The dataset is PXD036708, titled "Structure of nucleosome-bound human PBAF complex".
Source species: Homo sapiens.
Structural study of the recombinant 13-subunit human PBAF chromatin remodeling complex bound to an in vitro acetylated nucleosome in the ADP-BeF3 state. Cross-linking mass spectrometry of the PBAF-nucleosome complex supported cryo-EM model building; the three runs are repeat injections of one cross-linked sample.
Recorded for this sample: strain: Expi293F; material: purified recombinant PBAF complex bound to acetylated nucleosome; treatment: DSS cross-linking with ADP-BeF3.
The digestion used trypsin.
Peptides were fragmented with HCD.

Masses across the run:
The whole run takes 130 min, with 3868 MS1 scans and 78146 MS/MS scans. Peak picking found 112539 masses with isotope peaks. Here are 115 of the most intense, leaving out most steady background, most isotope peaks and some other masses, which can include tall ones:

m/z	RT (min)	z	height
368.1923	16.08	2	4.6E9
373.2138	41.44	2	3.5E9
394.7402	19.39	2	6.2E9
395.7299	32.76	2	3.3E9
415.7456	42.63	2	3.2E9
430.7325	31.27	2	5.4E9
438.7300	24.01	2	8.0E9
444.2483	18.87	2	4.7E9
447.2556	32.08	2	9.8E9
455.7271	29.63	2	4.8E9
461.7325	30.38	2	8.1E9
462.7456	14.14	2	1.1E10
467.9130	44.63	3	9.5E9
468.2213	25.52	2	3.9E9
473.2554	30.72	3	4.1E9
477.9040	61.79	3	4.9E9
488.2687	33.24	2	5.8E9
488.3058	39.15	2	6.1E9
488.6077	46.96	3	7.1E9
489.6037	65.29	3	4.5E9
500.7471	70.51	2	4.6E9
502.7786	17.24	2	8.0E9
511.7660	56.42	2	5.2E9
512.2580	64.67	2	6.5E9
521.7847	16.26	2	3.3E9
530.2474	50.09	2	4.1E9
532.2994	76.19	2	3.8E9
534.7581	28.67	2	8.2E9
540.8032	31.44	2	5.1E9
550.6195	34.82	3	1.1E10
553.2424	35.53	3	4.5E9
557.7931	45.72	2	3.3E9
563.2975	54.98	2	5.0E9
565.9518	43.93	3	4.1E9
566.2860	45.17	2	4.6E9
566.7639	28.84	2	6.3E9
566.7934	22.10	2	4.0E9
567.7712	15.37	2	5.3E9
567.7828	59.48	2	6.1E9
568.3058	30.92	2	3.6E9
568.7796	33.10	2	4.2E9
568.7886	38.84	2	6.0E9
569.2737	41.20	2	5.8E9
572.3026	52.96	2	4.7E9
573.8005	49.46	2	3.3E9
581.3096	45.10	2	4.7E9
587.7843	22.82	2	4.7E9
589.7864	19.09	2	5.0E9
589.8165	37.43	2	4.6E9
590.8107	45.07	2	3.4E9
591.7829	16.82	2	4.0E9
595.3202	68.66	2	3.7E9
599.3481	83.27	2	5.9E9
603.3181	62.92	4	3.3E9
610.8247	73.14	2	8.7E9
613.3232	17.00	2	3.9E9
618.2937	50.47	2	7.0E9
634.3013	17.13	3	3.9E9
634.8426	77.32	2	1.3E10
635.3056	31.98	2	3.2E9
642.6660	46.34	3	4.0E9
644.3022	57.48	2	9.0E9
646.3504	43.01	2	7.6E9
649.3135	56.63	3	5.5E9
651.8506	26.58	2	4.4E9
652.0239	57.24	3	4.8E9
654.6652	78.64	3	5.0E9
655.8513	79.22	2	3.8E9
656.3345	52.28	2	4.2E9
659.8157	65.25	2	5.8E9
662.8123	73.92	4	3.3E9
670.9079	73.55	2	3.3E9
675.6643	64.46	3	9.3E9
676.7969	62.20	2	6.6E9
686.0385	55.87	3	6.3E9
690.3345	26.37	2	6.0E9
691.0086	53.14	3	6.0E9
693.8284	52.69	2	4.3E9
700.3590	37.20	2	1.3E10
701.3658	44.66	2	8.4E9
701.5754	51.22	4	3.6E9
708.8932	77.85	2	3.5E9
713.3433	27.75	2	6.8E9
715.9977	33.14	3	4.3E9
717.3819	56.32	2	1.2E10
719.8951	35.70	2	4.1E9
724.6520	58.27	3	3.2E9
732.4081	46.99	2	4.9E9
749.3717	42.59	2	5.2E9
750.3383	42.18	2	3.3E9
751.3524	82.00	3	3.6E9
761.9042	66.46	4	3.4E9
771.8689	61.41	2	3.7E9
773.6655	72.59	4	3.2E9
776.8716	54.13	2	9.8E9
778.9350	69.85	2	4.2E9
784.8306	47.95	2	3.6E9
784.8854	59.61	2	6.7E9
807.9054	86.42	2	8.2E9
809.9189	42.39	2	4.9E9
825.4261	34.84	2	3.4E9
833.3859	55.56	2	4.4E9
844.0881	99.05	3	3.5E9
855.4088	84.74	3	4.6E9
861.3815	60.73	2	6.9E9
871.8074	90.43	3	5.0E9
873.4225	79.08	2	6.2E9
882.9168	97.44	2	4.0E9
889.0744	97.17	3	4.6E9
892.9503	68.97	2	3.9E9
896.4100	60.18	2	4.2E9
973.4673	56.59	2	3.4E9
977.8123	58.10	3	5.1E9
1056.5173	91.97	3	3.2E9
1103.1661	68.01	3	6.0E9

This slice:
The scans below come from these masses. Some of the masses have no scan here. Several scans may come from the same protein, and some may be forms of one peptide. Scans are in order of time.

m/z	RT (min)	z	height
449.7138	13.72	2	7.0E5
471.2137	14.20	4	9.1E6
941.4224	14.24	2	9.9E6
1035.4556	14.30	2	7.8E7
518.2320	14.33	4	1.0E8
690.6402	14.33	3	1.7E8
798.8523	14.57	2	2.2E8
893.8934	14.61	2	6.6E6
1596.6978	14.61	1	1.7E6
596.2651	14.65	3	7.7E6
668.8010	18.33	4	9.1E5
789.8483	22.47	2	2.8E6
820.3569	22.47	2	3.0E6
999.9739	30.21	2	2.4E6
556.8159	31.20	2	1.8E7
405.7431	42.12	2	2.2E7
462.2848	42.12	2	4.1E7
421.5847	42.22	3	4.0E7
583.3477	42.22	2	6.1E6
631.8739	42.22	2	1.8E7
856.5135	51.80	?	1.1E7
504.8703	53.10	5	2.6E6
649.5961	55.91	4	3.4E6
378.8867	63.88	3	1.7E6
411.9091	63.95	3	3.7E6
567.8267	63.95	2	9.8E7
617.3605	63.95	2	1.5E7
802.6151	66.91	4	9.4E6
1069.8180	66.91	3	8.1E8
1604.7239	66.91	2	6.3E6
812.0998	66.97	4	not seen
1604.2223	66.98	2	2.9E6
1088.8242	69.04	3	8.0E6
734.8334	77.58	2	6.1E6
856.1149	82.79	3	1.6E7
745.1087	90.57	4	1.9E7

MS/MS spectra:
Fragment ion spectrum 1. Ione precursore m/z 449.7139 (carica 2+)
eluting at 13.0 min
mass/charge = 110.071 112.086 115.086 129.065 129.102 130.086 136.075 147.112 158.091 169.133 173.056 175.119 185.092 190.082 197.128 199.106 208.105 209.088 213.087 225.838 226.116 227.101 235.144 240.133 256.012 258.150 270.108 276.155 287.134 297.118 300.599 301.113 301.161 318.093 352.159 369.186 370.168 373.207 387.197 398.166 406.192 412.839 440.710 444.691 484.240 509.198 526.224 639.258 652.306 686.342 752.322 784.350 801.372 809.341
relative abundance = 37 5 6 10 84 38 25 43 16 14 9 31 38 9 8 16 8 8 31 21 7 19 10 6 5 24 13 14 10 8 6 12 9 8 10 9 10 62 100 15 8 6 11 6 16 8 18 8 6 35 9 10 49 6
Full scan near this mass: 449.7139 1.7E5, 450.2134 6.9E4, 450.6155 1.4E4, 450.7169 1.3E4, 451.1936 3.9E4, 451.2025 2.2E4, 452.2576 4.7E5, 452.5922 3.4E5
Leading candidate: PDGQQPEK (99%)
Protein: SWI/SNF complex subunit SMARCC1 (SMARCC1, Q92922)
Peak annotations:
147.11 y1+
276.16 y2+
373.21 y3+
686.34 y6+
801.37 y7+
213.09 b2+
270.11 b3+
398.17 b4+
526.22 b5+
752.32 b7+
129.10 y1-H2O+
130.09 y1-NH3+
484.24 y4-NH3+
784.35 y7-NH3+
509.20 b5-NH3+
185.09 a2+
370.17 a4+
440.71 prec-H2O++
173.06 int. DG
199.11 int. PE-CO
226.12 int. QP
227.10 int. PE
301.11 int. DGQ

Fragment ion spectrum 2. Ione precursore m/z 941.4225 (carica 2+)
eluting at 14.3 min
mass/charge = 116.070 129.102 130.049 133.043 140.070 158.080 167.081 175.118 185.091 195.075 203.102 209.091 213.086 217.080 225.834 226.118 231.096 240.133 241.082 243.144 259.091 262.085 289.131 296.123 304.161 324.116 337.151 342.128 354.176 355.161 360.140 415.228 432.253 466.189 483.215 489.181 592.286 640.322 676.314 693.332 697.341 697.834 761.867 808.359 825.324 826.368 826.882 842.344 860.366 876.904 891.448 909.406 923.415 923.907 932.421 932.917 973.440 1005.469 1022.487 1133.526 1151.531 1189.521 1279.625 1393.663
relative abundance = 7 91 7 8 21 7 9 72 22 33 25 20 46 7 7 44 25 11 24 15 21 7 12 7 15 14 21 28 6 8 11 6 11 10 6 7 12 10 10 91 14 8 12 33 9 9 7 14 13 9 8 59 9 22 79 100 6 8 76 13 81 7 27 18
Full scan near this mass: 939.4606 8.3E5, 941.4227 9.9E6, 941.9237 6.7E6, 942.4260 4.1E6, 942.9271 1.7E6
Leading candidate: ETEENKELTDTC[Carbamidomethyl]KER (99%)
Protein: SWI/SNF complex subunit SMARCC1 (SMARCC1, Q92922)
Peak annotations:
175.12 y1+
304.16 y2+
432.25 y3+
592.29 y4+
693.33 y5+
808.36 y6+
909.41 y7+
1022.49 y8+
1151.53 y9+
1279.63 y10+
640.32 y10++
1393.66 y11+
697.34 y11++
761.87 y12++
876.90 y14++
231.10 b2+
360.14 b3+
489.18 b4+
860.37 b7+
973.44 b8+
1189.52 b10+
415.23 y3-NH3+
676.31 y5-NH3+
1005.47 y8-NH3+
1133.53 y9-H2O+
213.09 b2-H2O+
342.13 b3-H2O+
842.34 b7-H2O+
203.10 a2+
932.42 prec-H2O++
932.92 prec-NH3++
217.08 int. TD
241.08 int. EE-H2O
243.14 int. NK
259.09 int. EE
262.09 int. TC[Carbamidomethyl]
289.13 int. C[Carbamidomethyl]K
133.04 C(cam) immonium

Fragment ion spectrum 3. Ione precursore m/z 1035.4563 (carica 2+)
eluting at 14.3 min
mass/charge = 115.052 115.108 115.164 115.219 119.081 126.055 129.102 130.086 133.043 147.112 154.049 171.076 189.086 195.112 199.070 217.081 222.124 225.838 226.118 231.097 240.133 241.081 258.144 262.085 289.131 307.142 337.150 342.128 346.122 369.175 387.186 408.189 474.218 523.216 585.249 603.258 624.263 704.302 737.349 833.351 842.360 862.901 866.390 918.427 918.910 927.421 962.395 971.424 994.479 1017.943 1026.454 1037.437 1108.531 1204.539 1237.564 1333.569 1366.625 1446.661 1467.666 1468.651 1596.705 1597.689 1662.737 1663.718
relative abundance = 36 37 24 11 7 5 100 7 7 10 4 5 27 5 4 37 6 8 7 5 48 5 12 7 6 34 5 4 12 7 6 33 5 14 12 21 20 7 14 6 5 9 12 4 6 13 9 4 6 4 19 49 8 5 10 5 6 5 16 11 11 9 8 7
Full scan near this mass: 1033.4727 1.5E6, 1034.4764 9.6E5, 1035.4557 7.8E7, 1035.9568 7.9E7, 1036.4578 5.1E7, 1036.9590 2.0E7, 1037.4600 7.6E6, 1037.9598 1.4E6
Leading candidate: SEEKETEENKELTDTC[Carbamidomethyl]K (99%)
Protein: SWI/SNF complex subunit SMARCC1 (SMARCC1, Q92922)
Peak annotations:
147.11 y1+
307.14 y2+
408.19 y3+
523.22 y4+
624.26 y5+
737.35 y6+
866.39 y7+
994.48 y8+
1108.53 y9+
1237.56 y10+
1366.63 y11+
1467.67 y12+
1596.71 y13+
862.90 y14++
927.42 y15++
217.08 b2+
346.12 b3+
474.22 b4+
603.26 b5+
704.30 b6+
833.35 b7+
962.40 b8+
1204.54 b10+
1333.57 b11+
1446.66 b12+
1662.74 b14+
129.10 y1-H2O+
130.09 y1-NH3+
289.13 y2-H2O+
918.43 y15-H2O++
918.91 y15-NH3++
199.07 b2-H2O+
585.25 b5-H2O+
189.09 a2+
1026.45 prec-H2O++
231.10 int. ET
240.13 int. EK-H2O
258.14 int. EK
262.09 int. TC[Carbamidomethyl]
369.18 int. EEK-H2O
387.19 int. EEK
133.04 C(cam) immonium

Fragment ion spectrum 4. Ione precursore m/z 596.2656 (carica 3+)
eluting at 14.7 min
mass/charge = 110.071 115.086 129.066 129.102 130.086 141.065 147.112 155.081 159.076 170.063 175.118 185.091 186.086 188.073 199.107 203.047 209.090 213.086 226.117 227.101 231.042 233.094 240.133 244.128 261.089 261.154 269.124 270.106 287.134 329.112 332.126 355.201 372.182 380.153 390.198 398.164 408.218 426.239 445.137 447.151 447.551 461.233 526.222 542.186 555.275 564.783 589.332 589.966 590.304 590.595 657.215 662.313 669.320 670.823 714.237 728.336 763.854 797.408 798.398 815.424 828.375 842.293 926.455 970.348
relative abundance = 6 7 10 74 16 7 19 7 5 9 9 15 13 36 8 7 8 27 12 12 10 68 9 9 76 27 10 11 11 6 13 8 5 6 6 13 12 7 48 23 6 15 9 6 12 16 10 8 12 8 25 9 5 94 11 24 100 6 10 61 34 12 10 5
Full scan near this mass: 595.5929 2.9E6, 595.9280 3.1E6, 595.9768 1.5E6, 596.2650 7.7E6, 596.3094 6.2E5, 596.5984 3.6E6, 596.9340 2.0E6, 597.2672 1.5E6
Leading candidate: MEADPDGQQPEKAENK (99%)
Protein: SWI/SNF complex subunit SMARCC1 (SMARCC1, Q92922)
Peak annotations:
147.11 y1+
261.15 y2+
390.20 y3+
461.23 y4+
589.33 y5+
815.42 y7+
408.22 y7++
564.78 y10++
670.82 y12++
728.34 y13++
763.85 y14++
828.38 y15++
261.09 b2+
332.13 b3+
447.15 b4+
129.10 y1-H2O+
130.09 y1-NH3+
244.13 y2-NH3+
372.18 y3-H2O+
797.41 y7-H2O+
798.40 y7-NH3+
926.46 y8-NH3+
662.31 y12-NH3++
233.09 a2+
590.60 prec-NH3+++
185.09 int. DP-CO
186.09 int. GQ
199.11 int. PE-CO
209.09 int. PE-H2O
213.09 int. DP
226.12 int. QP
227.10 int. PE
270.11 int. PDG
398.16 int. PDGQ
526.22 int. PDGQQ
555.28 int. PEKAE
669.32 int. PEKAEN

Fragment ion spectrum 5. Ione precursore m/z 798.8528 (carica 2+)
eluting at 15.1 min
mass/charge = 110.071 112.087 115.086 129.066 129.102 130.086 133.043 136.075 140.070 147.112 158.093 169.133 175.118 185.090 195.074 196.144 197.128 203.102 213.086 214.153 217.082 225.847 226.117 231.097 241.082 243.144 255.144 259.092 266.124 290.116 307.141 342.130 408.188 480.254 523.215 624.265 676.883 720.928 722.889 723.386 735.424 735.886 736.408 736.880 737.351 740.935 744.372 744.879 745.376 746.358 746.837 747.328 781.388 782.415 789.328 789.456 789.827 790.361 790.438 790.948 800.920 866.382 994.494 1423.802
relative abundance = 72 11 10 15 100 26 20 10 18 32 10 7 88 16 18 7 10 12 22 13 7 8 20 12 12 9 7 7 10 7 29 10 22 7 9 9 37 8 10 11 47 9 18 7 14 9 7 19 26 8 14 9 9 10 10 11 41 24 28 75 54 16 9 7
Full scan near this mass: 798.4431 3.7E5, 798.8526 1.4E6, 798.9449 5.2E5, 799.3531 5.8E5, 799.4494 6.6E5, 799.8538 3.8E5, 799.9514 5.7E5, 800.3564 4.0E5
Compared with scan 2, the neutral mass is about 285.14 Da lighter. Recurring here: that scan's b2+. Moved by the same mass: that scan's y3+ to 147.11 (y1+ here), y4+ to 307.14 (y2+ here), y5+ to 408.19 (y3+ here), y6+ to 523.22 (y4+ here), y7+ to 624.27 (y5+ here).
Leading candidate: ETEENKELTDTC[Carbamidomethyl]K (99%)
Protein: SWI/SNF complex subunit SMARCC1 (SMARCC1, Q92922)
Peak annotations:
147.11 y1+
307.14 y2+
408.19 y3+
523.22 y4+
624.27 y5+
737.35 y6+
866.38 y7+
994.49 y8+
231.10 b2+
129.10 y1-H2O+
130.09 y1-NH3+
290.12 y2-NH3+
213.09 b2-H2O+
342.13 b3-H2O+
203.10 a2+
133.04 C(cam) immonium

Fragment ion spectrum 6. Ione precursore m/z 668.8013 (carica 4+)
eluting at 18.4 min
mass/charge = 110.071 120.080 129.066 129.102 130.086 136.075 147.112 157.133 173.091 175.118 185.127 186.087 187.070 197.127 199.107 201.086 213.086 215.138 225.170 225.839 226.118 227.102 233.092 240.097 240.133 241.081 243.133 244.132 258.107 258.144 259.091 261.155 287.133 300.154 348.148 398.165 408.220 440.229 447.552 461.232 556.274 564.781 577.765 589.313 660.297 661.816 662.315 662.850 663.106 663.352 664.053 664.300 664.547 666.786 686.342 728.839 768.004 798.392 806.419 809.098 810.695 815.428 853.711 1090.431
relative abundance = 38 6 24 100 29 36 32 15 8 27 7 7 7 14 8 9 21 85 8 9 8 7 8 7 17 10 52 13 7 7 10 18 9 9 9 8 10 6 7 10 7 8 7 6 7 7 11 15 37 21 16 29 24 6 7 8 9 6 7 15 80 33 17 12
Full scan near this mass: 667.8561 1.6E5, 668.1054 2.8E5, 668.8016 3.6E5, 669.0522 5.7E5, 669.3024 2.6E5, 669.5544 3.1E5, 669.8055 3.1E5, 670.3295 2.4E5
Relative to scan 4, the neutral mass is about 885.40 Da heavier. The peaks in common include scan 4's y1+, y2+, y4+, y7+, y7++ and y10++.
Leading candidate: LEGAEEEKMEADPDGQQPEKAENK (90%)
Protein: SWI/SNF complex subunit SMARCC1 (SMARCC1, Q92922)
Peak annotations:
147.11 y1+
261.16 y2+
461.23 y4+
240.13 y6+++
815.43 y7+
408.22 y7++
564.78 y10++
447.55 y12+++
768.00 y20+++
810.70 y22+++
853.71 y23+++
243.13 b2+
300.15 b3+
666.79 b12++
129.10 y1-H2O+
130.09 y1-NH3+
244.13 y2-NH3+
798.39 y7-NH3+
556.27 y10-NH3++
661.82 y12-H2O++
662.32 y12-NH3++
215.14 a2+
664.30 prec-H2O++++
664.55 prec-NH3++++
129.07 int. GA
173.09 int. AE-CO
186.09 int. GQ
187.07 int. EG
199.11 int. PE-CO
201.09 int. AE
213.09 int. DP
226.12 int. QP
227.10 int. PE
240.10 int. EGA-H2O
241.08 int. EE-H2O
258.11 int. EGA
258.14 int. EK
259.09 int. EE
398.17 int. PDGQ

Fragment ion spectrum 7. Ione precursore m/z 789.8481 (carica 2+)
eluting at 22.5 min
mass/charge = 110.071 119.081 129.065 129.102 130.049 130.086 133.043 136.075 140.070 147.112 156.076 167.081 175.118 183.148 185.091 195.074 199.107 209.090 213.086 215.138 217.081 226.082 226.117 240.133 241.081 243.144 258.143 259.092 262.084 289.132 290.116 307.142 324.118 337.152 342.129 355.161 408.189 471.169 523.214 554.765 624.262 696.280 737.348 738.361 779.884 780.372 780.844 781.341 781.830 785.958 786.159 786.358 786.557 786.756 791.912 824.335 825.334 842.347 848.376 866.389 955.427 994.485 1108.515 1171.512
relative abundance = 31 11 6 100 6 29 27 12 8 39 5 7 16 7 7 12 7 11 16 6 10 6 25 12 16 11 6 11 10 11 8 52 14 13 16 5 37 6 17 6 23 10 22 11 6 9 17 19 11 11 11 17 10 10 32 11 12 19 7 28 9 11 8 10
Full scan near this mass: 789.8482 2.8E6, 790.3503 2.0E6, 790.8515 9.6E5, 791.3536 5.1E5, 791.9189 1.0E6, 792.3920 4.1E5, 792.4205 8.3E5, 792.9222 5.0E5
Compared with scan 5, the neutral mass is about 18.01 Da lighter. Shared peaks include that scan's y1+, y2+, y3+, y4+, y5+, y6+, y7+ and y8+. Shifted by that mass: that scan's b2+ to 213.09.
Leading candidate: ET[Dehydrated]EENKELTDTC[Carbamidomethyl]K (60%) or E[Dehydrated]TEENKELTDTC[Carbamidomethyl]K (20%) or ETE[Dehydrated]ENKELTDTC[Carbamidomethyl]K (5%)
Protein: SWI/SNF complex subunit SMARCC1 (SMARCC1, Q92922)
Peak annotations (best match):
147.11 y1+
307.14 y2+
408.19 y3+
523.21 y4+
624.26 y5+
737.35 y6+
866.39 y7+
994.49 y8+
1108.52 y9+
554.77 y9++
213.09 b2+
342.13 b3+
471.17 b4+
842.35 b7+
955.43 b8+
1171.51 b10+
129.10 y1-H2O+
130.09 y1-NH3+
289.13 y2-H2O+
290.12 y2-NH3+
848.38 y7-H2O+
195.07 b2-H2O+
324.12 b3-H2O+
696.28 b6-NH3+
824.34 b7-H2O+
185.09 a2+
780.84 prec-H2O++
781.34 prec-NH3++
215.14 int. LT
217.08 int. TD
240.13 int. KE-H2O
241.08 int. EE-H2O
243.14 int. NK
258.14 int. KE
259.09 int. EE
262.08 int. TC[Carbamidomethyl]
133.04 C(cam) immonium

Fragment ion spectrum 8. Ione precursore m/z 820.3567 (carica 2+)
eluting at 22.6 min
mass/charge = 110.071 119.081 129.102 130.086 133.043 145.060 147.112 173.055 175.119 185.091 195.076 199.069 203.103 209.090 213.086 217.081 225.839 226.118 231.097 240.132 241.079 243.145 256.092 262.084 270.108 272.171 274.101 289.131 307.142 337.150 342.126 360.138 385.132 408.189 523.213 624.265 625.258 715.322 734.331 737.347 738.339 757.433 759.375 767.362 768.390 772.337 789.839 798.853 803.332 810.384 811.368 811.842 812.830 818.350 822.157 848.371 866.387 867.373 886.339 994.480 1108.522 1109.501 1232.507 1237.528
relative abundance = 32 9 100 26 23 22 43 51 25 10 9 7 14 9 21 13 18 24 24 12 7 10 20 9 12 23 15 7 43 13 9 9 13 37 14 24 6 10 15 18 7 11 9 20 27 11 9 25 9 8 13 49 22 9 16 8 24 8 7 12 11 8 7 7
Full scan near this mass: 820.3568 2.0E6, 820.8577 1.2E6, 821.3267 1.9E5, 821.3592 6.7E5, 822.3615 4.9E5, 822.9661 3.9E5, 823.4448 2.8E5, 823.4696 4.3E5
Relative to scan 5, this peptide measures about 43.01 Da heavier. Recurring here: scan 5's y1+, y2+, y3+, y4+, y5+, y6+, y7+ and y8+. Moved by the same mass: scan 5's b2+ to 274.10.
Leading candidate: [Carbamyl]-ETEENKELTDTC[Carbamidomethyl]K (90%)
Protein: SWI/SNF complex subunit SMARCC1 (SMARCC1, Q92922)
Peak annotations:
147.11 y1+
307.14 y2+
408.19 y3+
523.21 y4+
624.27 y5+
737.35 y6+
866.39 y7+
994.48 y8+
1108.52 y9+
734.33 y12++
173.06 b1+
274.10 b2+
1232.51 b10+
129.10 y1-H2O+
130.09 y1-NH3+
289.13 y2-H2O+
848.37 y7-H2O+
256.09 b2-H2O+
385.13 b3-H2O+
886.34 b7-NH3+
145.06 a1+
811.84 prec-NH3++
199.07 int. TD-H2O
203.10 int. TE-CO
213.09 int. TE-H2O
217.08 int. TD
231.10 int. TE
243.15 int. NK
262.08 int. TC[Carbamidomethyl]
342.13 int. TEE-H2O
360.14 int. TEE
133.04 C(cam) immonium

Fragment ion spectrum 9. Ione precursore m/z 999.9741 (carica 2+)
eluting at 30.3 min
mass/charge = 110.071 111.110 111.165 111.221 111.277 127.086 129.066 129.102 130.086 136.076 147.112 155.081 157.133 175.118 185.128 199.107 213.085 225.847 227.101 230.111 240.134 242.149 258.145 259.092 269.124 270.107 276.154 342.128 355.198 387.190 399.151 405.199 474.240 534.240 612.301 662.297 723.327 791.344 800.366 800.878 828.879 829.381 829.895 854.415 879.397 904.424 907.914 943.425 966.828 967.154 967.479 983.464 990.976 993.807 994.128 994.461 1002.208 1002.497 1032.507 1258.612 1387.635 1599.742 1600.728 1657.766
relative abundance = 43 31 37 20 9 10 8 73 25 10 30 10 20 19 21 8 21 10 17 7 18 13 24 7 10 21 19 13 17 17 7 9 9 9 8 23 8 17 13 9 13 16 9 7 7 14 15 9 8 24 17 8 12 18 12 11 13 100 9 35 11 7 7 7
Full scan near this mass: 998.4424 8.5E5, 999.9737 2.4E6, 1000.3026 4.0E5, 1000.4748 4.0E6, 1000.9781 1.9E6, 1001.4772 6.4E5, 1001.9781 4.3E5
Leading candidate: IAGTGPDEPEKLEGAEEEK (99%)
Protein: SWI/SNF complex subunit SMARCC1 (SMARCC1, Q92922)
Peak annotations:
147.11 y1+
276.15 y2+
405.20 y3+
534.24 y4+
662.30 y6+
791.34 y7+
904.42 y8+
1032.51 y9+
1258.61 y11+
1387.64 y12+
1599.74 y14+
800.37 y14++
828.88 y15++
879.40 y16++
907.91 y17++
943.43 y18++
185.13 b2+
242.15 b3+
612.30 b7+
129.10 y1-H2O+
130.09 y1-NH3+
258.15 y2-H2O+
387.19 y3-H2O+
723.33 b8-H2O+
157.13 a2+
990.98 prec-H2O++
230.11 int. AGT
270.11 int. GPD
342.13 int. PDE
355.20 int. PEK
399.15 int. GPDE
829.38 y15++ M+1

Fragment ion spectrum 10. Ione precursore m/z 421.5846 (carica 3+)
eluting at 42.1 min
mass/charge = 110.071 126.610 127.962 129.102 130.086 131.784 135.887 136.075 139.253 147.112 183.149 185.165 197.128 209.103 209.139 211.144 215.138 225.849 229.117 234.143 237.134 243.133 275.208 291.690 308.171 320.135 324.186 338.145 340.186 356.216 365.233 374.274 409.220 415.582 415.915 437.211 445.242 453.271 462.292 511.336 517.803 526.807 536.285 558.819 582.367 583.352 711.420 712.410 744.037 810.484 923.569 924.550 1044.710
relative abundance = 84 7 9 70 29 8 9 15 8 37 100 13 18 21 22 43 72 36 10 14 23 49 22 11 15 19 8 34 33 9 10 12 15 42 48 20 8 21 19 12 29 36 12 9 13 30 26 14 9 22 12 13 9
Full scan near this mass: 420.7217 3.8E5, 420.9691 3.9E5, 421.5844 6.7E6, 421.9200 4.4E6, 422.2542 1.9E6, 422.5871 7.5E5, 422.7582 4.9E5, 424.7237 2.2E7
Leading candidate: PLELVEAHVKK (99%)
Protein: SWI/SNF complex subunit SMARCC1 (SMARCC1, Q92922)
Peak annotations:
147.11 y1+
275.21 y2+
374.27 y3+
511.34 y4+
582.37 y5+
291.69 y5++
711.42 y6+
356.22 y6++
810.48 y7+
923.57 y8+
462.29 y8++
526.81 y9++
583.35 y10++
211.14 b2+
340.19 b3+
453.27 b4+
445.24 b8++
558.82 b10++
129.10 y1-H2O+
130.09 y1-NH3+
517.80 y9-H2O++
183.15 a2+
415.58 prec-H2O+++
415.92 prec-NH3+++
209.10 int. AH
209.14 int. HV-CO
215.14 int. LE-CO
229.12 int. VE
237.13 int. HV
243.13 int. LE
308.17 int. AHV
320.14 int. EAH-H2O
338.15 int. EAH
437.21 int. VEAH
110.07 H immonium

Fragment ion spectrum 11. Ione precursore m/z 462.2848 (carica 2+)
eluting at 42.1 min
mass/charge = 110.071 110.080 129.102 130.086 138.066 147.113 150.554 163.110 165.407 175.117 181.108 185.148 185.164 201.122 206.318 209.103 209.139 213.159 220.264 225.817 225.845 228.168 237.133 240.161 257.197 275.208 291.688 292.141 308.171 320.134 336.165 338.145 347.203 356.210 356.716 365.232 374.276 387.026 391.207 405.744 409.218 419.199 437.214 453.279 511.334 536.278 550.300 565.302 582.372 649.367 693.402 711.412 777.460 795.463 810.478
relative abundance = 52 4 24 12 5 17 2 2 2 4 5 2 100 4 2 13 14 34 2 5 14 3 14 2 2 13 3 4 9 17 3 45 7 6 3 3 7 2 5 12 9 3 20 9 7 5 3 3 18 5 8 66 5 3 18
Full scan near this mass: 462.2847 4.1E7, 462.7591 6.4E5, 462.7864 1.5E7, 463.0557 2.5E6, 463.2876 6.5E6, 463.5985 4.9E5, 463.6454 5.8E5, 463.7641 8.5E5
Compared with scan 10, this peptide measures about 339.18 Da lighter. Shared peaks include that scan's y2+, y3+, y4+, y5+, y5++, y6+, y6++ and y7+.
Leading candidate: LVEAHVKK (99%)
Protein: SWI/SNF complex subunit SMARCC1 (SMARCC1, Q92922)
Peak annotations:
147.11 y1+
275.21 y2+
374.28 y3+
511.33 y4+
582.37 y5+
291.69 y5++
711.41 y6+
356.21 y6++
810.48 y7+
405.74 y7++
213.16 b2+
550.30 b5+
649.37 b6+
777.46 b7+
129.10 y1-H2O+
130.09 y1-NH3+
257.20 y2-H2O+
693.40 y6-H2O+
347.20 y6-H2O++
185.16 a2+
453.28 prec-H2O++
181.11 int. AH-CO
209.10 int. AH
209.14 int. HV-CO
228.17 int. VK
237.13 int. HV
308.17 int. AHV
320.13 int. EAH-H2O
338.15 int. EAH
365.23 int. HVK
437.21 int. VEAH
110.07 H immonium

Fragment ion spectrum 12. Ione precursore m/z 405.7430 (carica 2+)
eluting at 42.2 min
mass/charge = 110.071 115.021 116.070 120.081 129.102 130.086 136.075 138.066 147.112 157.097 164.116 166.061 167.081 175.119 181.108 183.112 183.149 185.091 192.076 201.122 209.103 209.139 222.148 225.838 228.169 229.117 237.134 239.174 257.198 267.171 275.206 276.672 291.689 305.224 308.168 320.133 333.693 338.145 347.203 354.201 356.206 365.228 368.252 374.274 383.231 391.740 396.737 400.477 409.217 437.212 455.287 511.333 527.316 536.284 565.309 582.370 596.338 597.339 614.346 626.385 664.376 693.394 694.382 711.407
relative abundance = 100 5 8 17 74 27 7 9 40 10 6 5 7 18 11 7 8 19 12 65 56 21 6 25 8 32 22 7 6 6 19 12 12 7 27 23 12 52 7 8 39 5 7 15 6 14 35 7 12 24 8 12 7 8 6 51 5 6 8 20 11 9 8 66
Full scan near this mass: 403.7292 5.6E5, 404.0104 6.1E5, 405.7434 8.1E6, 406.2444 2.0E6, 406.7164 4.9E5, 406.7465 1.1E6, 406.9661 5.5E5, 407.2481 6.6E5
Against scan 11, the neutral mass is about 113.08 Da lighter. The two peak together, so the shorter may have broken off the longer in the ion source. The peaks in common include scan 11's y1+, y2+, y3+, y4+, y5+, y5++, y6+ and y6++. Shifted by that mass: scan 11's b5+ to 437.21 (b4+ here), b6+ to 536.28 (b5+ here), b7+ to 664.38 (b6+ here).
Leading candidate: VEAHVKK (99%)
Protein: SWI/SNF complex subunit SMARCC1 (SMARCC1, Q92922)
Peak annotations:
147.11 y1+
275.21 y2+
374.27 y3+
511.33 y4+
582.37 y5+
291.69 y5++
711.41 y6+
356.21 y6++
229.12 b2+
437.21 b4+
536.28 b5+
664.38 b6+
129.10 y1-H2O+
130.09 y1-NH3+
257.20 y2-H2O+
693.39 y6-H2O+
694.38 y6-NH3+
347.20 y6-H2O++
201.12 a2+
409.22 a4+
396.74 prec-H2O++
181.11 int. AH-CO
209.10 int. AH
209.14 int. HV-CO
228.17 int. VK
237.13 int. HV
308.17 int. AHV
320.13 int. EAH-H2O
338.15 int. EAH
365.23 int. HVK
110.07 H immonium

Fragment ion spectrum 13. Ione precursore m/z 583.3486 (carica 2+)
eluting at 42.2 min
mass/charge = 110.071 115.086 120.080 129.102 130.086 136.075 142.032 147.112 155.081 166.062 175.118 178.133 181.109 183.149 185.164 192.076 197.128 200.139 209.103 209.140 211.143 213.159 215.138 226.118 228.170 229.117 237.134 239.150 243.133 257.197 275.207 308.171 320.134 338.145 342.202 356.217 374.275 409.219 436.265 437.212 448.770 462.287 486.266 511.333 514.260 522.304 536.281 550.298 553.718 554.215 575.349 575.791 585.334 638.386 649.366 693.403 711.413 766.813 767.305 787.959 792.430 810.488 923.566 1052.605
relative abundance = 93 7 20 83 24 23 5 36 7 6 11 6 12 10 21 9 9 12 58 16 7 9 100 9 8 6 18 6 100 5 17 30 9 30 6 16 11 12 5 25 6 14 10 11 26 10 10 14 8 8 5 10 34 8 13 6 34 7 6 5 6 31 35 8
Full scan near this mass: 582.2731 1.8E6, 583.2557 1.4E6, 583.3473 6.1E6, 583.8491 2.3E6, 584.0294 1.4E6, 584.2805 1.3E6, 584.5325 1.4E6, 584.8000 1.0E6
Compared with scan 10, this peptide measures about 97.05 Da lighter. The two peak together, so the shorter may have broken off the longer in the ion source. The peaks in common include that scan's y1+, y2+, y3+, y4+, y6+, y7+, y8+ and y8++. Moved by the same mass: that scan's b3+ to 243.13 (b2+ here), b4+ to 356.22 (b3+ here).
Leading candidate: LELVEAHVKK (99%)
Protein: SWI/SNF complex subunit SMARCC1 (SMARCC1, Q92922)
Peak annotations:
147.11 y1+
275.21 y2+
374.28 y3+
511.33 y4+
711.41 y6+
810.49 y7+
923.57 y8+
462.29 y8++
1052.61 y9+
243.13 b2+
356.22 b3+
792.43 b7+
129.10 y1-H2O+
130.09 y1-NH3+
257.20 y2-H2O+
693.40 y6-H2O+
215.14 a2+
181.11 int. AH-CO
185.16 int. LV-CO
209.10 int. AH
209.14 int. HV-CO
213.16 int. LV
228.17 int. VK
229.12 int. VE
237.13 int. HV
308.17 int. AHV
320.13 int. EAH-H2O
338.15 int. EAH
342.20 int. ELV
436.27 int. AHVK
437.21 int. VEAH
110.07 H immonium

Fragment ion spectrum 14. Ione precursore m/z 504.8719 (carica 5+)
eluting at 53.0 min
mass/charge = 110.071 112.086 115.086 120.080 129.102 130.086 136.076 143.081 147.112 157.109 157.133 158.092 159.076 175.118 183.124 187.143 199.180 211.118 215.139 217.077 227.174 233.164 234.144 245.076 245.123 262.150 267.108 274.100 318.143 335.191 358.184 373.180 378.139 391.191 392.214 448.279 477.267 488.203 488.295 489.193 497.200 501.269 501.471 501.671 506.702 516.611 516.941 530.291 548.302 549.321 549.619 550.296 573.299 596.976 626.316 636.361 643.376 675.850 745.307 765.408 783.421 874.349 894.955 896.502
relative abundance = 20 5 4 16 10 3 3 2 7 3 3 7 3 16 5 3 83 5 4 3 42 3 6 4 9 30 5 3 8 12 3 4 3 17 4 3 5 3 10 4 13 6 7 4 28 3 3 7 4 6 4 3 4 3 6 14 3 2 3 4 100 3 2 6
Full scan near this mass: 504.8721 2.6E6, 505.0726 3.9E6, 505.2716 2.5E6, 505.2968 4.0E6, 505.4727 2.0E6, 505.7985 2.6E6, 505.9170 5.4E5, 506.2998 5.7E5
Leading candidate: KKVEHEISEGNVAT[Dehydrated]AAAAALASAATK (30%)
Protein: SWI/SNF complex subunit SMARCC1 (SMARCC1, Q92922), if the peptide is right
Peak annotations:
147.11 y1+
477.27 y5+
548.30 y6+
129.10 b2++
626.32 b11++
675.85 b12++
549.62 b16+++
573.30 b17+++
894.96 b18++
596.98 b18+++
130.09 y1-NH3+
530.29 y6-H2O+
643.38 y7-H2O+
501.27 prec-H2O^5
501.47 prec-NH3^5
110.07 H immonium
501.67 prec-NH3^5 M+1

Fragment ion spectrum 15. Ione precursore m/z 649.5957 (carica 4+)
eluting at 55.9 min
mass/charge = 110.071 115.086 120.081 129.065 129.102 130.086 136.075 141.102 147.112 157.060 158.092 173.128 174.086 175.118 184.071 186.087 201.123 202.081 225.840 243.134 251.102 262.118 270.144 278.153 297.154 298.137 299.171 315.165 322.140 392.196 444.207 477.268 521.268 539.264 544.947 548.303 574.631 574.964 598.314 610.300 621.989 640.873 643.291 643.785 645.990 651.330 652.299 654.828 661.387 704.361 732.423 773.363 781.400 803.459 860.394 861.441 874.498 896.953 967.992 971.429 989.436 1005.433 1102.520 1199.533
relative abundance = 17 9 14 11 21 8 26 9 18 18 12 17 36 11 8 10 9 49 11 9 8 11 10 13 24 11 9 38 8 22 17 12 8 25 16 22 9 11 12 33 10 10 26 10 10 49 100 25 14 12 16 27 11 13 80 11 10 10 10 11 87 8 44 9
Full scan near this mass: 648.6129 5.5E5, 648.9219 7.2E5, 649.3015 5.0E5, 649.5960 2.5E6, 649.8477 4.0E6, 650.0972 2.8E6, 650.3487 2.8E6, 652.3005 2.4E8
Leading candidate: KK[Carbamidomethyl]VEHEISEGNVATAAAAALASAATK (10%) or KKVEH[Carbamidomethyl]EISEGNVATAAAAALASAATK (10%)
Protein: SWI/SNF complex subunit SMARCC1 (SMARCC1, Q92922), if the peptide is right
Peak annotations (best match):
147.11 y1+
477.27 y5+
548.30 y6+
661.39 y7+
732.42 y8+
803.46 y9+
874.50 y10+
270.14 b6+++
654.83 b11++
704.36 b12++
861.44 b16++
574.63 b16+++
896.95 b17++
598.31 b17+++
621.99 b18+++
967.99 b19++
129.10 y1-H2O+
130.09 y1-NH3+
781.40 b14-H2O++
110.07 H immonium
574.96 b16+++ M+1

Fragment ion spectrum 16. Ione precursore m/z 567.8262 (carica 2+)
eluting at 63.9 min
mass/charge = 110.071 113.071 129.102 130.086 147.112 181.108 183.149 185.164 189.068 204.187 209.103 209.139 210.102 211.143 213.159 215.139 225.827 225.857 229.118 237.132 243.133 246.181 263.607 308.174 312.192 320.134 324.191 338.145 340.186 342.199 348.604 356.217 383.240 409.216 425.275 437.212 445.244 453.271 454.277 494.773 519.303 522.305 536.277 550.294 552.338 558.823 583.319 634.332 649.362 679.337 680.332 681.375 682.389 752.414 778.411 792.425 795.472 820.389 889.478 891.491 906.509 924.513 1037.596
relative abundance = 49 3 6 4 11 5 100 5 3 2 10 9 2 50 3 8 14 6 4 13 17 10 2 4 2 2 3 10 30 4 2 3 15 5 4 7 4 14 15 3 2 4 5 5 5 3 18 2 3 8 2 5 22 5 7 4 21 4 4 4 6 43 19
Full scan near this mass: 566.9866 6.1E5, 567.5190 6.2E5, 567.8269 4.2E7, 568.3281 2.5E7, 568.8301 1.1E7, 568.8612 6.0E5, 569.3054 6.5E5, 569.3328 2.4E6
Relative to scan 10, this peptide measures about 128.09 Da lighter. Recurring here: that scan's b2+, b3+, b4+, b8++ and y1+. Moved by the same mass, divided by the ion's charge: that scan's b10++ to 494.77 (b9++ here), y3+ to 246.18 (y2+ here), y4+ to 383.24 (y3+ here), y5+ to 454.28 (y4+ here), y6+ to 583.32 (y5+ here).
Leading candidate: PLELVEAHVK (99%)
Protein: SWI/SNF complex subunit SMARCC1 (SMARCC1, Q92922)
Peak annotations:
147.11 y1+
246.18 y2+
383.24 y3+
454.28 y4+
583.32 y5+
682.39 y6+
795.47 y7+
924.51 y8+
1037.60 y9+
519.30 y9++
211.14 b2+
340.19 b3+
453.27 b4+
552.34 b5+
681.38 b6+
752.41 b7+
889.48 b8+
445.24 b8++
494.77 b9++
129.10 y1-H2O+
130.09 y1-NH3+
906.51 y8-H2O+
183.15 a2+
312.19 a3+
425.28 a4+
558.82 prec-H2O++
181.11 int. AH-CO
185.16 int. LV-CO
209.10 int. AH
209.14 int. HV-CO
213.16 int. LV
215.14 int. LE-CO
229.12 int. VE
237.13 int. HV
243.13 int. LE
308.17 int. AHV
320.13 int. EAH-H2O
324.19 int. ELV-H2O
338.15 int. EAH
342.20 int. ELV
356.22 int. LEL
437.21 int. VEAH
110.07 H immonium

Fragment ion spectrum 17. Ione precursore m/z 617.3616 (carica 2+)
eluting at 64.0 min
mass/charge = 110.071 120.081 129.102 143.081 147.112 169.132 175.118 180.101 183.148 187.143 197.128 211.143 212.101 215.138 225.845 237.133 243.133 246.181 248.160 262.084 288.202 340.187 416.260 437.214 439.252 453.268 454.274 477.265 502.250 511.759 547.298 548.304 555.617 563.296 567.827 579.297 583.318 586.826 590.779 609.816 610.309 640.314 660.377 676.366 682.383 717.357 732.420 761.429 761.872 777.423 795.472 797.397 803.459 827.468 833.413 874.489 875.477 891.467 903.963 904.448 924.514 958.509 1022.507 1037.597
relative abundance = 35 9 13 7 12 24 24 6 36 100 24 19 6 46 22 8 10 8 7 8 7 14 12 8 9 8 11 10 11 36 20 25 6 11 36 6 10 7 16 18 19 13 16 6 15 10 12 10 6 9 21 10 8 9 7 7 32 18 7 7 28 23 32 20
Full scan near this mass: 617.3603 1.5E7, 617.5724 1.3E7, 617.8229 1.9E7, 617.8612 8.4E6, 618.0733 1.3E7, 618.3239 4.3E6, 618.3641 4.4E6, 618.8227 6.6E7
Compared with scan 16, this peptide measures about 99.07 Da heavier. The two peak together, so the shorter may have broken off the longer in the ion source. Shared peaks include that scan's y1+, y2+, y4+, y5+, y6+, y7+, y8+ and y9+. Shifted by that mass: scan 16's b3+ to 439.25 (b4+ here).
Leading candidate: VPLELVEAHVK (99%)
Protein: SWI/SNF complex subunit SMARCC1 (SMARCC1, Q92922)
Peak annotations:
147.11 y1+
246.18 y2+
454.27 y4+
583.32 y5+
682.38 y6+
795.47 y7+
924.51 y8+
1037.60 y9+
567.83 y10++
197.13 b2+
439.25 b4+
129.10 y1-H2O+
169.13 a2+
340.19 int. PLE
437.21 int. VEAH
453.27 int. PLEL
110.07 H immonium

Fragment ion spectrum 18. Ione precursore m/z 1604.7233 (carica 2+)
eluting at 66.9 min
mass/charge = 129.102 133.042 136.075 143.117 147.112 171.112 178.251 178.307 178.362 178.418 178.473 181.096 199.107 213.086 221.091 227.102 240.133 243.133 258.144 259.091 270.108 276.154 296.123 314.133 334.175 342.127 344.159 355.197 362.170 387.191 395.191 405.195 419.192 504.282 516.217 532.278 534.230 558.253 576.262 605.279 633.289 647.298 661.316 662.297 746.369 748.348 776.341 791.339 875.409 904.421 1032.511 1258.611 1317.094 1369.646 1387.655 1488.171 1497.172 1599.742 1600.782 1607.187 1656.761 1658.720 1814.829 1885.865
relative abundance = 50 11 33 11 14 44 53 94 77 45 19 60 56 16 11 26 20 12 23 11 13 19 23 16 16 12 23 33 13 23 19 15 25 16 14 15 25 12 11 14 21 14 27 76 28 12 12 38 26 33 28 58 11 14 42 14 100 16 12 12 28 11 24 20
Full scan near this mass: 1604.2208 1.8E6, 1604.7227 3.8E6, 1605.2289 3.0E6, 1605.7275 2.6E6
Leading candidate: VDPTYGLESSC[Carbamidomethyl]IAGTGPDEPEKLEGAEEEK picked at isotope +1 (99%)
Protein: SWI/SNF complex subunit SMARCC1 (SMARCC1, Q92922)
Peak annotations:
147.11 y1+
276.15 y2+
405.20 y3+
605.28 y5+
662.30 y6+
791.34 y7+
904.42 y8+
1032.51 y9+
1258.61 y11+
1387.66 y12+
1599.74 y14+
1656.76 y15+
1814.83 y17+
1885.87 y18+
1497.17 y28++
576.26 b5+
633.29 b6+
746.37 b7+
875.41 b8+
129.10 y1-H2O+
258.14 y2-H2O+
387.19 y3-H2O+
1369.65 y12-H2O+
1488.17 y28-H2O++
395.19 b4-H2O+
558.25 b5-H2O+
143.12 int. GL-CO
171.11 int. GL
181.10 int. PT-H2O
199.11 int. PT
213.09 int. DP
221.09 int. YG
227.10 int. EP
243.13 int. LE
259.09 int. EE
270.11 int. GPD
296.12 int. DPT-H2O
314.13 int. DPT
334.18 int. YGL
342.13 int. PDE
344.16 int. PTY-H2O
355.20 int. PEK
362.17 int. PTY
419.19 int. PTYG
532.28 int. PTYGL
661.32 int. PTYGLE
133.04 C(cam) immonium
136.08 Y immonium

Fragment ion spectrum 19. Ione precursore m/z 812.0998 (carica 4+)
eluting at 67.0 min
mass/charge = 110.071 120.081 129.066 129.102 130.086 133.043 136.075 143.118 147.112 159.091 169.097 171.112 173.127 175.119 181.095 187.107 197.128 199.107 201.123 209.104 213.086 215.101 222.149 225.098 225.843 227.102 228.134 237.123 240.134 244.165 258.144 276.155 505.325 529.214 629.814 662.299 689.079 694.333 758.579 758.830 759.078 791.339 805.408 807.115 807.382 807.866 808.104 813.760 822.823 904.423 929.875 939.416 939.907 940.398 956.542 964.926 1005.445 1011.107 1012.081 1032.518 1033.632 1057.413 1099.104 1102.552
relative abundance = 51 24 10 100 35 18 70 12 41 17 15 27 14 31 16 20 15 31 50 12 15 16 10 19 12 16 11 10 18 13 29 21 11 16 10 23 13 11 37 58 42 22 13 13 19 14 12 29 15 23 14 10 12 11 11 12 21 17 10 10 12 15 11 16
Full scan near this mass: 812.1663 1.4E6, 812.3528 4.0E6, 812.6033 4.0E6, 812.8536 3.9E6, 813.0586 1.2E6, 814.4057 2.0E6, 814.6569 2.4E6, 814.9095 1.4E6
Leading candidate: VDPTYGLESSC[Carbamidomethyl]IAGTGPDEPEKLEGAEEEK with a calcium ion in place of two protons (+37.947 Da) (unlocalised) (40%)
Protein: SWI/SNF complex subunit SMARCC1 (SMARCC1, Q92922), if the peptide is right
Peak annotations:
147.11 y1+
276.16 y2+
662.30 y6+
791.34 y7+
904.42 y8+
1032.52 y9+
629.81 y11++
694.33 y12++
1011.11 y28+++
758.58 y28++++
215.10 b2+
129.10 y1-H2O+
130.09 y1-NH3+
258.14 y2-H2O+
187.11 a2+
133.04 C(cam) immonium
136.08 Y immonium
758.83 y28++++ M+1
759.08 y28++++ M+2

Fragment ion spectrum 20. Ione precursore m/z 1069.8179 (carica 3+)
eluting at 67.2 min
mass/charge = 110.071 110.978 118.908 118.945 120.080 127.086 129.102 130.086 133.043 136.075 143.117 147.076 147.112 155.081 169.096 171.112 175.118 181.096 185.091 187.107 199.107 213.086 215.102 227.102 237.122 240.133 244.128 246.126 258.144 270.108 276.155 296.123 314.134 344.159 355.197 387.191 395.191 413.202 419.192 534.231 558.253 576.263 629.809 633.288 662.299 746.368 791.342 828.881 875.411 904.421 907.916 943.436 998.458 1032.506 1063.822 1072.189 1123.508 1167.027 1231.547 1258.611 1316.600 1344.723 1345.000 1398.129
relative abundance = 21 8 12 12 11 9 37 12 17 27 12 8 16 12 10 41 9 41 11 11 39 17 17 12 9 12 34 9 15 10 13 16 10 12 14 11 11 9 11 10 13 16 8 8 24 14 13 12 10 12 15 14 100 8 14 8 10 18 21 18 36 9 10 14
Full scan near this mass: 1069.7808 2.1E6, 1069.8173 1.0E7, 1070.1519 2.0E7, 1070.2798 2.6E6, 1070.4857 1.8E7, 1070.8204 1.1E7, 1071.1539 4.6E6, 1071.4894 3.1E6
Compared with scan 9, the neutral mass is about 1208.50 Da heavier. The peaks in common include scan 9's y6+, y7+, y8+, y9+, y11+, y15++, y17++ and y18++.
Leading candidate: VDPTYGLESSC[Carbamidomethyl]IAGTGPDEPEKLEGAEEEK (99%)
Protein: SWI/SNF complex subunit SMARCC1 (SMARCC1, Q92922)
Peak annotations:
147.11 y1+
276.16 y2+
662.30 y6+
791.34 y7+
904.42 y8+
1032.51 y9+
1258.61 y11+
629.81 y11++
828.88 y15++
907.92 y17++
943.44 y18++
1123.51 y21++
1167.03 y22++
1231.55 y23++
1316.60 y25++
1398.13 y26++
998.46 y28+++
215.10 b2+
413.20 b4+
576.26 b5+
633.29 b6+
746.37 b7+
875.41 b8+
129.10 y1-H2O+
130.09 y1-NH3+
258.14 y2-H2O+
387.19 y3-H2O+
395.19 b4-H2O+
558.25 b5-H2O+
187.11 a2+
1063.82 prec-H2O+++
127.09 int. GP-CO
143.12 int. GL-CO
155.08 int. GP
171.11 int. GL
181.10 int. PT-H2O
185.09 int. DP-CO
199.11 int. PT
213.09 int. DP
227.10 int. EP
270.11 int. GPD
296.12 int. DPT-H2O
314.13 int. DPT
355.20 int. PEK
419.19 int. PTYG
133.04 C(cam) immonium
136.08 Y immonium

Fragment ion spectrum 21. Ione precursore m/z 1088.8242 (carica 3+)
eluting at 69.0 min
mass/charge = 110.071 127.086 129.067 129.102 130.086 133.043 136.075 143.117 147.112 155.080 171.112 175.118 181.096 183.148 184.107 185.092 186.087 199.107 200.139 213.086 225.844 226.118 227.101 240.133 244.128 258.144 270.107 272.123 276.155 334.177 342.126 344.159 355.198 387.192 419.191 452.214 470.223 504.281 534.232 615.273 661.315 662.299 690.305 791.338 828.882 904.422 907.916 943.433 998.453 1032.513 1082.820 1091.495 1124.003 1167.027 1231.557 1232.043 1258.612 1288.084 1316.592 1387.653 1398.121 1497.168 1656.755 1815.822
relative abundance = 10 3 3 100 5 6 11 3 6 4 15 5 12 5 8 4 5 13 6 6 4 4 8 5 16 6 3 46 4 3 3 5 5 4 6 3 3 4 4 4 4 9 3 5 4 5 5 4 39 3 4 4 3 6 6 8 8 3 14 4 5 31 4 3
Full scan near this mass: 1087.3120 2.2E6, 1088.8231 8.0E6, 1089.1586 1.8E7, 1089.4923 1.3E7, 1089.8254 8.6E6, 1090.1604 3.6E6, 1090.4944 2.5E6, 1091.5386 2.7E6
Relative to scan 20, this peptide measures about 57.02 Da heavier. Recurring here: that scan's y15++, y17++, y18++, y22++, y23++, y25++, y26++ and y28+++. Moved by the same mass: that scan's b2+ to 272.12, b4+ to 470.22, b6+ to 690.31.
Leading candidate: [Carbamidomethyl]-VDPTYGLESSC[Carbamidomethyl]IAGTGPDEPEKLEGAEEEK (65%) or VD[Carbamidomethyl]PTYGLESSC[Carbamidomethyl]IAGTGPDEPEKLEGAEEEK (5%)
Protein: SWI/SNF complex subunit SMARCC1 (SMARCC1, Q92922), if the peptide is right
Peak annotations (best match):
147.11 y1+
276.16 y2+
534.23 y4+
662.30 y6+
791.34 y7+
904.42 y8+
1032.51 y9+
1258.61 y11+
1387.65 y12+
1656.76 y15+
828.88 y15++
907.92 y17++
943.43 y18++
1167.03 y22++
1231.56 y23++
1288.08 y24++
1316.59 y25++
1398.12 y26++
1497.17 y28++
998.45 y28+++
272.12 b2+
470.22 b4+
690.31 b6+
130.09 y1-NH3+
258.14 y2-H2O+
452.21 b4-H2O+
615.27 b5-H2O+
129.10 a1+
244.13 a2+
1082.82 prec-H2O+++
127.09 int. GP-CO
129.07 int. AG
143.12 int. GL-CO
155.08 int. GP
171.11 int. GL
181.10 int. PT-H2O
185.09 int. DP-CO
199.11 int. PT
213.09 int. DP
227.10 int. EP
270.11 int. GPD
334.18 int. YGL
342.13 int. PDE
355.20 int. PEK
419.19 int. PTYG
661.32 int. PTYGLE
133.04 C(cam) immonium
136.08 Y immonium

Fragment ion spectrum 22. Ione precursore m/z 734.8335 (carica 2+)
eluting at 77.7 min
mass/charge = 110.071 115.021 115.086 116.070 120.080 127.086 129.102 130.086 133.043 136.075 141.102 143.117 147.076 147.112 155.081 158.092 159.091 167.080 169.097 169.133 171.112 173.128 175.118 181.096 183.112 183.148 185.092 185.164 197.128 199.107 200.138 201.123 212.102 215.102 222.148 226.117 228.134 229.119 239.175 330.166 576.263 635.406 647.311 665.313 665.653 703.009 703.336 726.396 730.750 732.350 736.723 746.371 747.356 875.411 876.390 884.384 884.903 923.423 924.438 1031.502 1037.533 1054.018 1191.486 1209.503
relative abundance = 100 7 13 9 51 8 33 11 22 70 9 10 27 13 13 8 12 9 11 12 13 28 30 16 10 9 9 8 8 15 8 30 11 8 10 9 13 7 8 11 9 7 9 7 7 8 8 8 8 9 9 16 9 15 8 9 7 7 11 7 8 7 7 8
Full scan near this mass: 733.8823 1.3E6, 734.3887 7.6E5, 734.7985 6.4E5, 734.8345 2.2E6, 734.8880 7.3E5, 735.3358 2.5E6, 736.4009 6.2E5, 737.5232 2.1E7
Against scan 20, the neutral mass is about 1738.78 Da lighter. Recurring here: scan 20's b2+, b5+, b7+ and b8+.
Leading candidate: VDPTYGLESSC[Carbamidomethyl]IAG (85%)
Protein: SWI/SNF complex subunit SMARCC1 (SMARCC1, Q92922)
Peak annotations:
147.08 y2+
215.10 b2+
576.26 b5+
746.37 b7+
875.41 b8+
1209.50 b11+
1191.49 b11-H2O+
133.04 C(cam) immonium
136.08 Y immonium

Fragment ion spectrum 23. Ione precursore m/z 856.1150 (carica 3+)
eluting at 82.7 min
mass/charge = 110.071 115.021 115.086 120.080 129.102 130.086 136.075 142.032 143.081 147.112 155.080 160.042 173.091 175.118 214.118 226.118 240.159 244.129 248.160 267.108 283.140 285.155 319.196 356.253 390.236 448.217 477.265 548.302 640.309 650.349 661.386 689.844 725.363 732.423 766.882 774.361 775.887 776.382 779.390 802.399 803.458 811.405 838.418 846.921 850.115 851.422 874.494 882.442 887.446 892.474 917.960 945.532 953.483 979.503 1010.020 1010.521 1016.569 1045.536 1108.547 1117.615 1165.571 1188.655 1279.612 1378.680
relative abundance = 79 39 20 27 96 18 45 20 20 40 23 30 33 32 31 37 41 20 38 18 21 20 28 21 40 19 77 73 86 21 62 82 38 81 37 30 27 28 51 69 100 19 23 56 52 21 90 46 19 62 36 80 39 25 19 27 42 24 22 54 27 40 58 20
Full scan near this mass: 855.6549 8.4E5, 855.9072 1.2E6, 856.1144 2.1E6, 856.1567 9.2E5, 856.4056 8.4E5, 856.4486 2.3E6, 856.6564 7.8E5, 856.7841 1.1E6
Leading candidate: not identified

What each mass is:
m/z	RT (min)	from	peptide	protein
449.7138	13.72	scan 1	PDGQQPEK	SMARCC1
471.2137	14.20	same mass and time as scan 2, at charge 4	ETEENKELTDTC[Carbamidomethyl]KER	SMARCC1
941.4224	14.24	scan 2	ETEENKELTDTC[Carbamidomethyl]KER	SMARCC1
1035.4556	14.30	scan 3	SEEKETEENKELTDTC[Carbamidomethyl]K	SMARCC1
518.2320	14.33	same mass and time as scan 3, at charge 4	SEEKETEENKELTDTC[Carbamidomethyl]K	SMARCC1
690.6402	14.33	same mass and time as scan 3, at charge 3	SEEKETEENKELTDTC[Carbamidomethyl]K	SMARCC1
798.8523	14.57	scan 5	ETEENKELTDTC[Carbamidomethyl]K	SMARCC1
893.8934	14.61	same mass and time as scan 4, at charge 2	MEADPDGQQPEKAENK	SMARCC1
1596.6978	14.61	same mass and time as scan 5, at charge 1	ETEENKELTDTC[Carbamidomethyl]K	SMARCC1
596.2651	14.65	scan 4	MEADPDGQQPEKAENK	SMARCC1
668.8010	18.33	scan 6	LEGAEEEKMEADPDGQQPEKAENK	SMARCC1
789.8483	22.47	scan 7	ET[Dehydrated]EENKELTDTC[Carbamidomethyl]K (site uncertain)	SMARCC1
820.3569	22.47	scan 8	[Carbamyl]-ETEENKELTDTC[Carbamidomethyl]K	SMARCC1
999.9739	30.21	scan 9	IAGTGPDEPEKLEGAEEEK	SMARCC1
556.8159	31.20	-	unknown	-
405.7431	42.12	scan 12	VEAHVKK	SMARCC1
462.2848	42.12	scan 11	LVEAHVKK	SMARCC1
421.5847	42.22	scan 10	PLELVEAHVKK	SMARCC1
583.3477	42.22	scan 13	LELVEAHVKK	SMARCC1
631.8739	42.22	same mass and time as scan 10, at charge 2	PLELVEAHVKK	SMARCC1
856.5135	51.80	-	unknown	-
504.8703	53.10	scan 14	KKVEHEISEGNVAT[Dehydrated]AAAAALASAATK (only a guess)	SMARCC1, if the peptide is right
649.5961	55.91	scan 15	KK[Carbamidomethyl]VEHEISEGNVATAAAAALASAATK (only a guess)	SMARCC1, if the peptide is right
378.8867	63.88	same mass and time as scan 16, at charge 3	PLELVEAHVK	SMARCC1
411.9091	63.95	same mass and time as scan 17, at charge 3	VPLELVEAHVK	SMARCC1
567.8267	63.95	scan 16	PLELVEAHVK	SMARCC1
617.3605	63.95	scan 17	VPLELVEAHVK	SMARCC1
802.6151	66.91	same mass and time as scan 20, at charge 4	VDPTYGLESSC[Carbamidomethyl]IAGTGPDEPEKLEGAEEEK	SMARCC1
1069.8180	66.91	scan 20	VDPTYGLESSC[Carbamidomethyl]IAGTGPDEPEKLEGAEEEK	SMARCC1
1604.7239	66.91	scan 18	VDPTYGLESSC[Carbamidomethyl]IAGTGPDEPEKLEGAEEEK picked at isotope +1	SMARCC1
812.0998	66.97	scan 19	VDPTYGLESSC[Carbamidomethyl]IAGTGPDEPEKLEGAEEEK and a calcium ion in place of two protons (+37.947 Da), position not fixed by the fragments (only a guess)	SMARCC1, if the peptide is right
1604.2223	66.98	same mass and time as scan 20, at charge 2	VDPTYGLESSC[Carbamidomethyl]IAGTGPDEPEKLEGAEEEK	SMARCC1
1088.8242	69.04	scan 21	[Carbamidomethyl]-VDPTYGLESSC[Carbamidomethyl]IAGTGPDEPEKLEGAEEEK (uncertain)	SMARCC1, if the peptide is right
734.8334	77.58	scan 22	VDPTYGLESSC[Carbamidomethyl]IAG	SMARCC1
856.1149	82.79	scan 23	unknown	-
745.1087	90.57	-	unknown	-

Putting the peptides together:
- Scans 1, 2, 3, 4, 5, 6, 7, 8, 9, 10, 11, 12, 13, 16, 17, 18, 20 and 22: 15 peptides of SWI/SNF complex subunit SMARCC1 (SMARCC1, Q92922). These scans cover residues 729-740, 751-796 and 830-848 of its 1105 residues. Scans 14, 15, 19 and 21 may belong here too.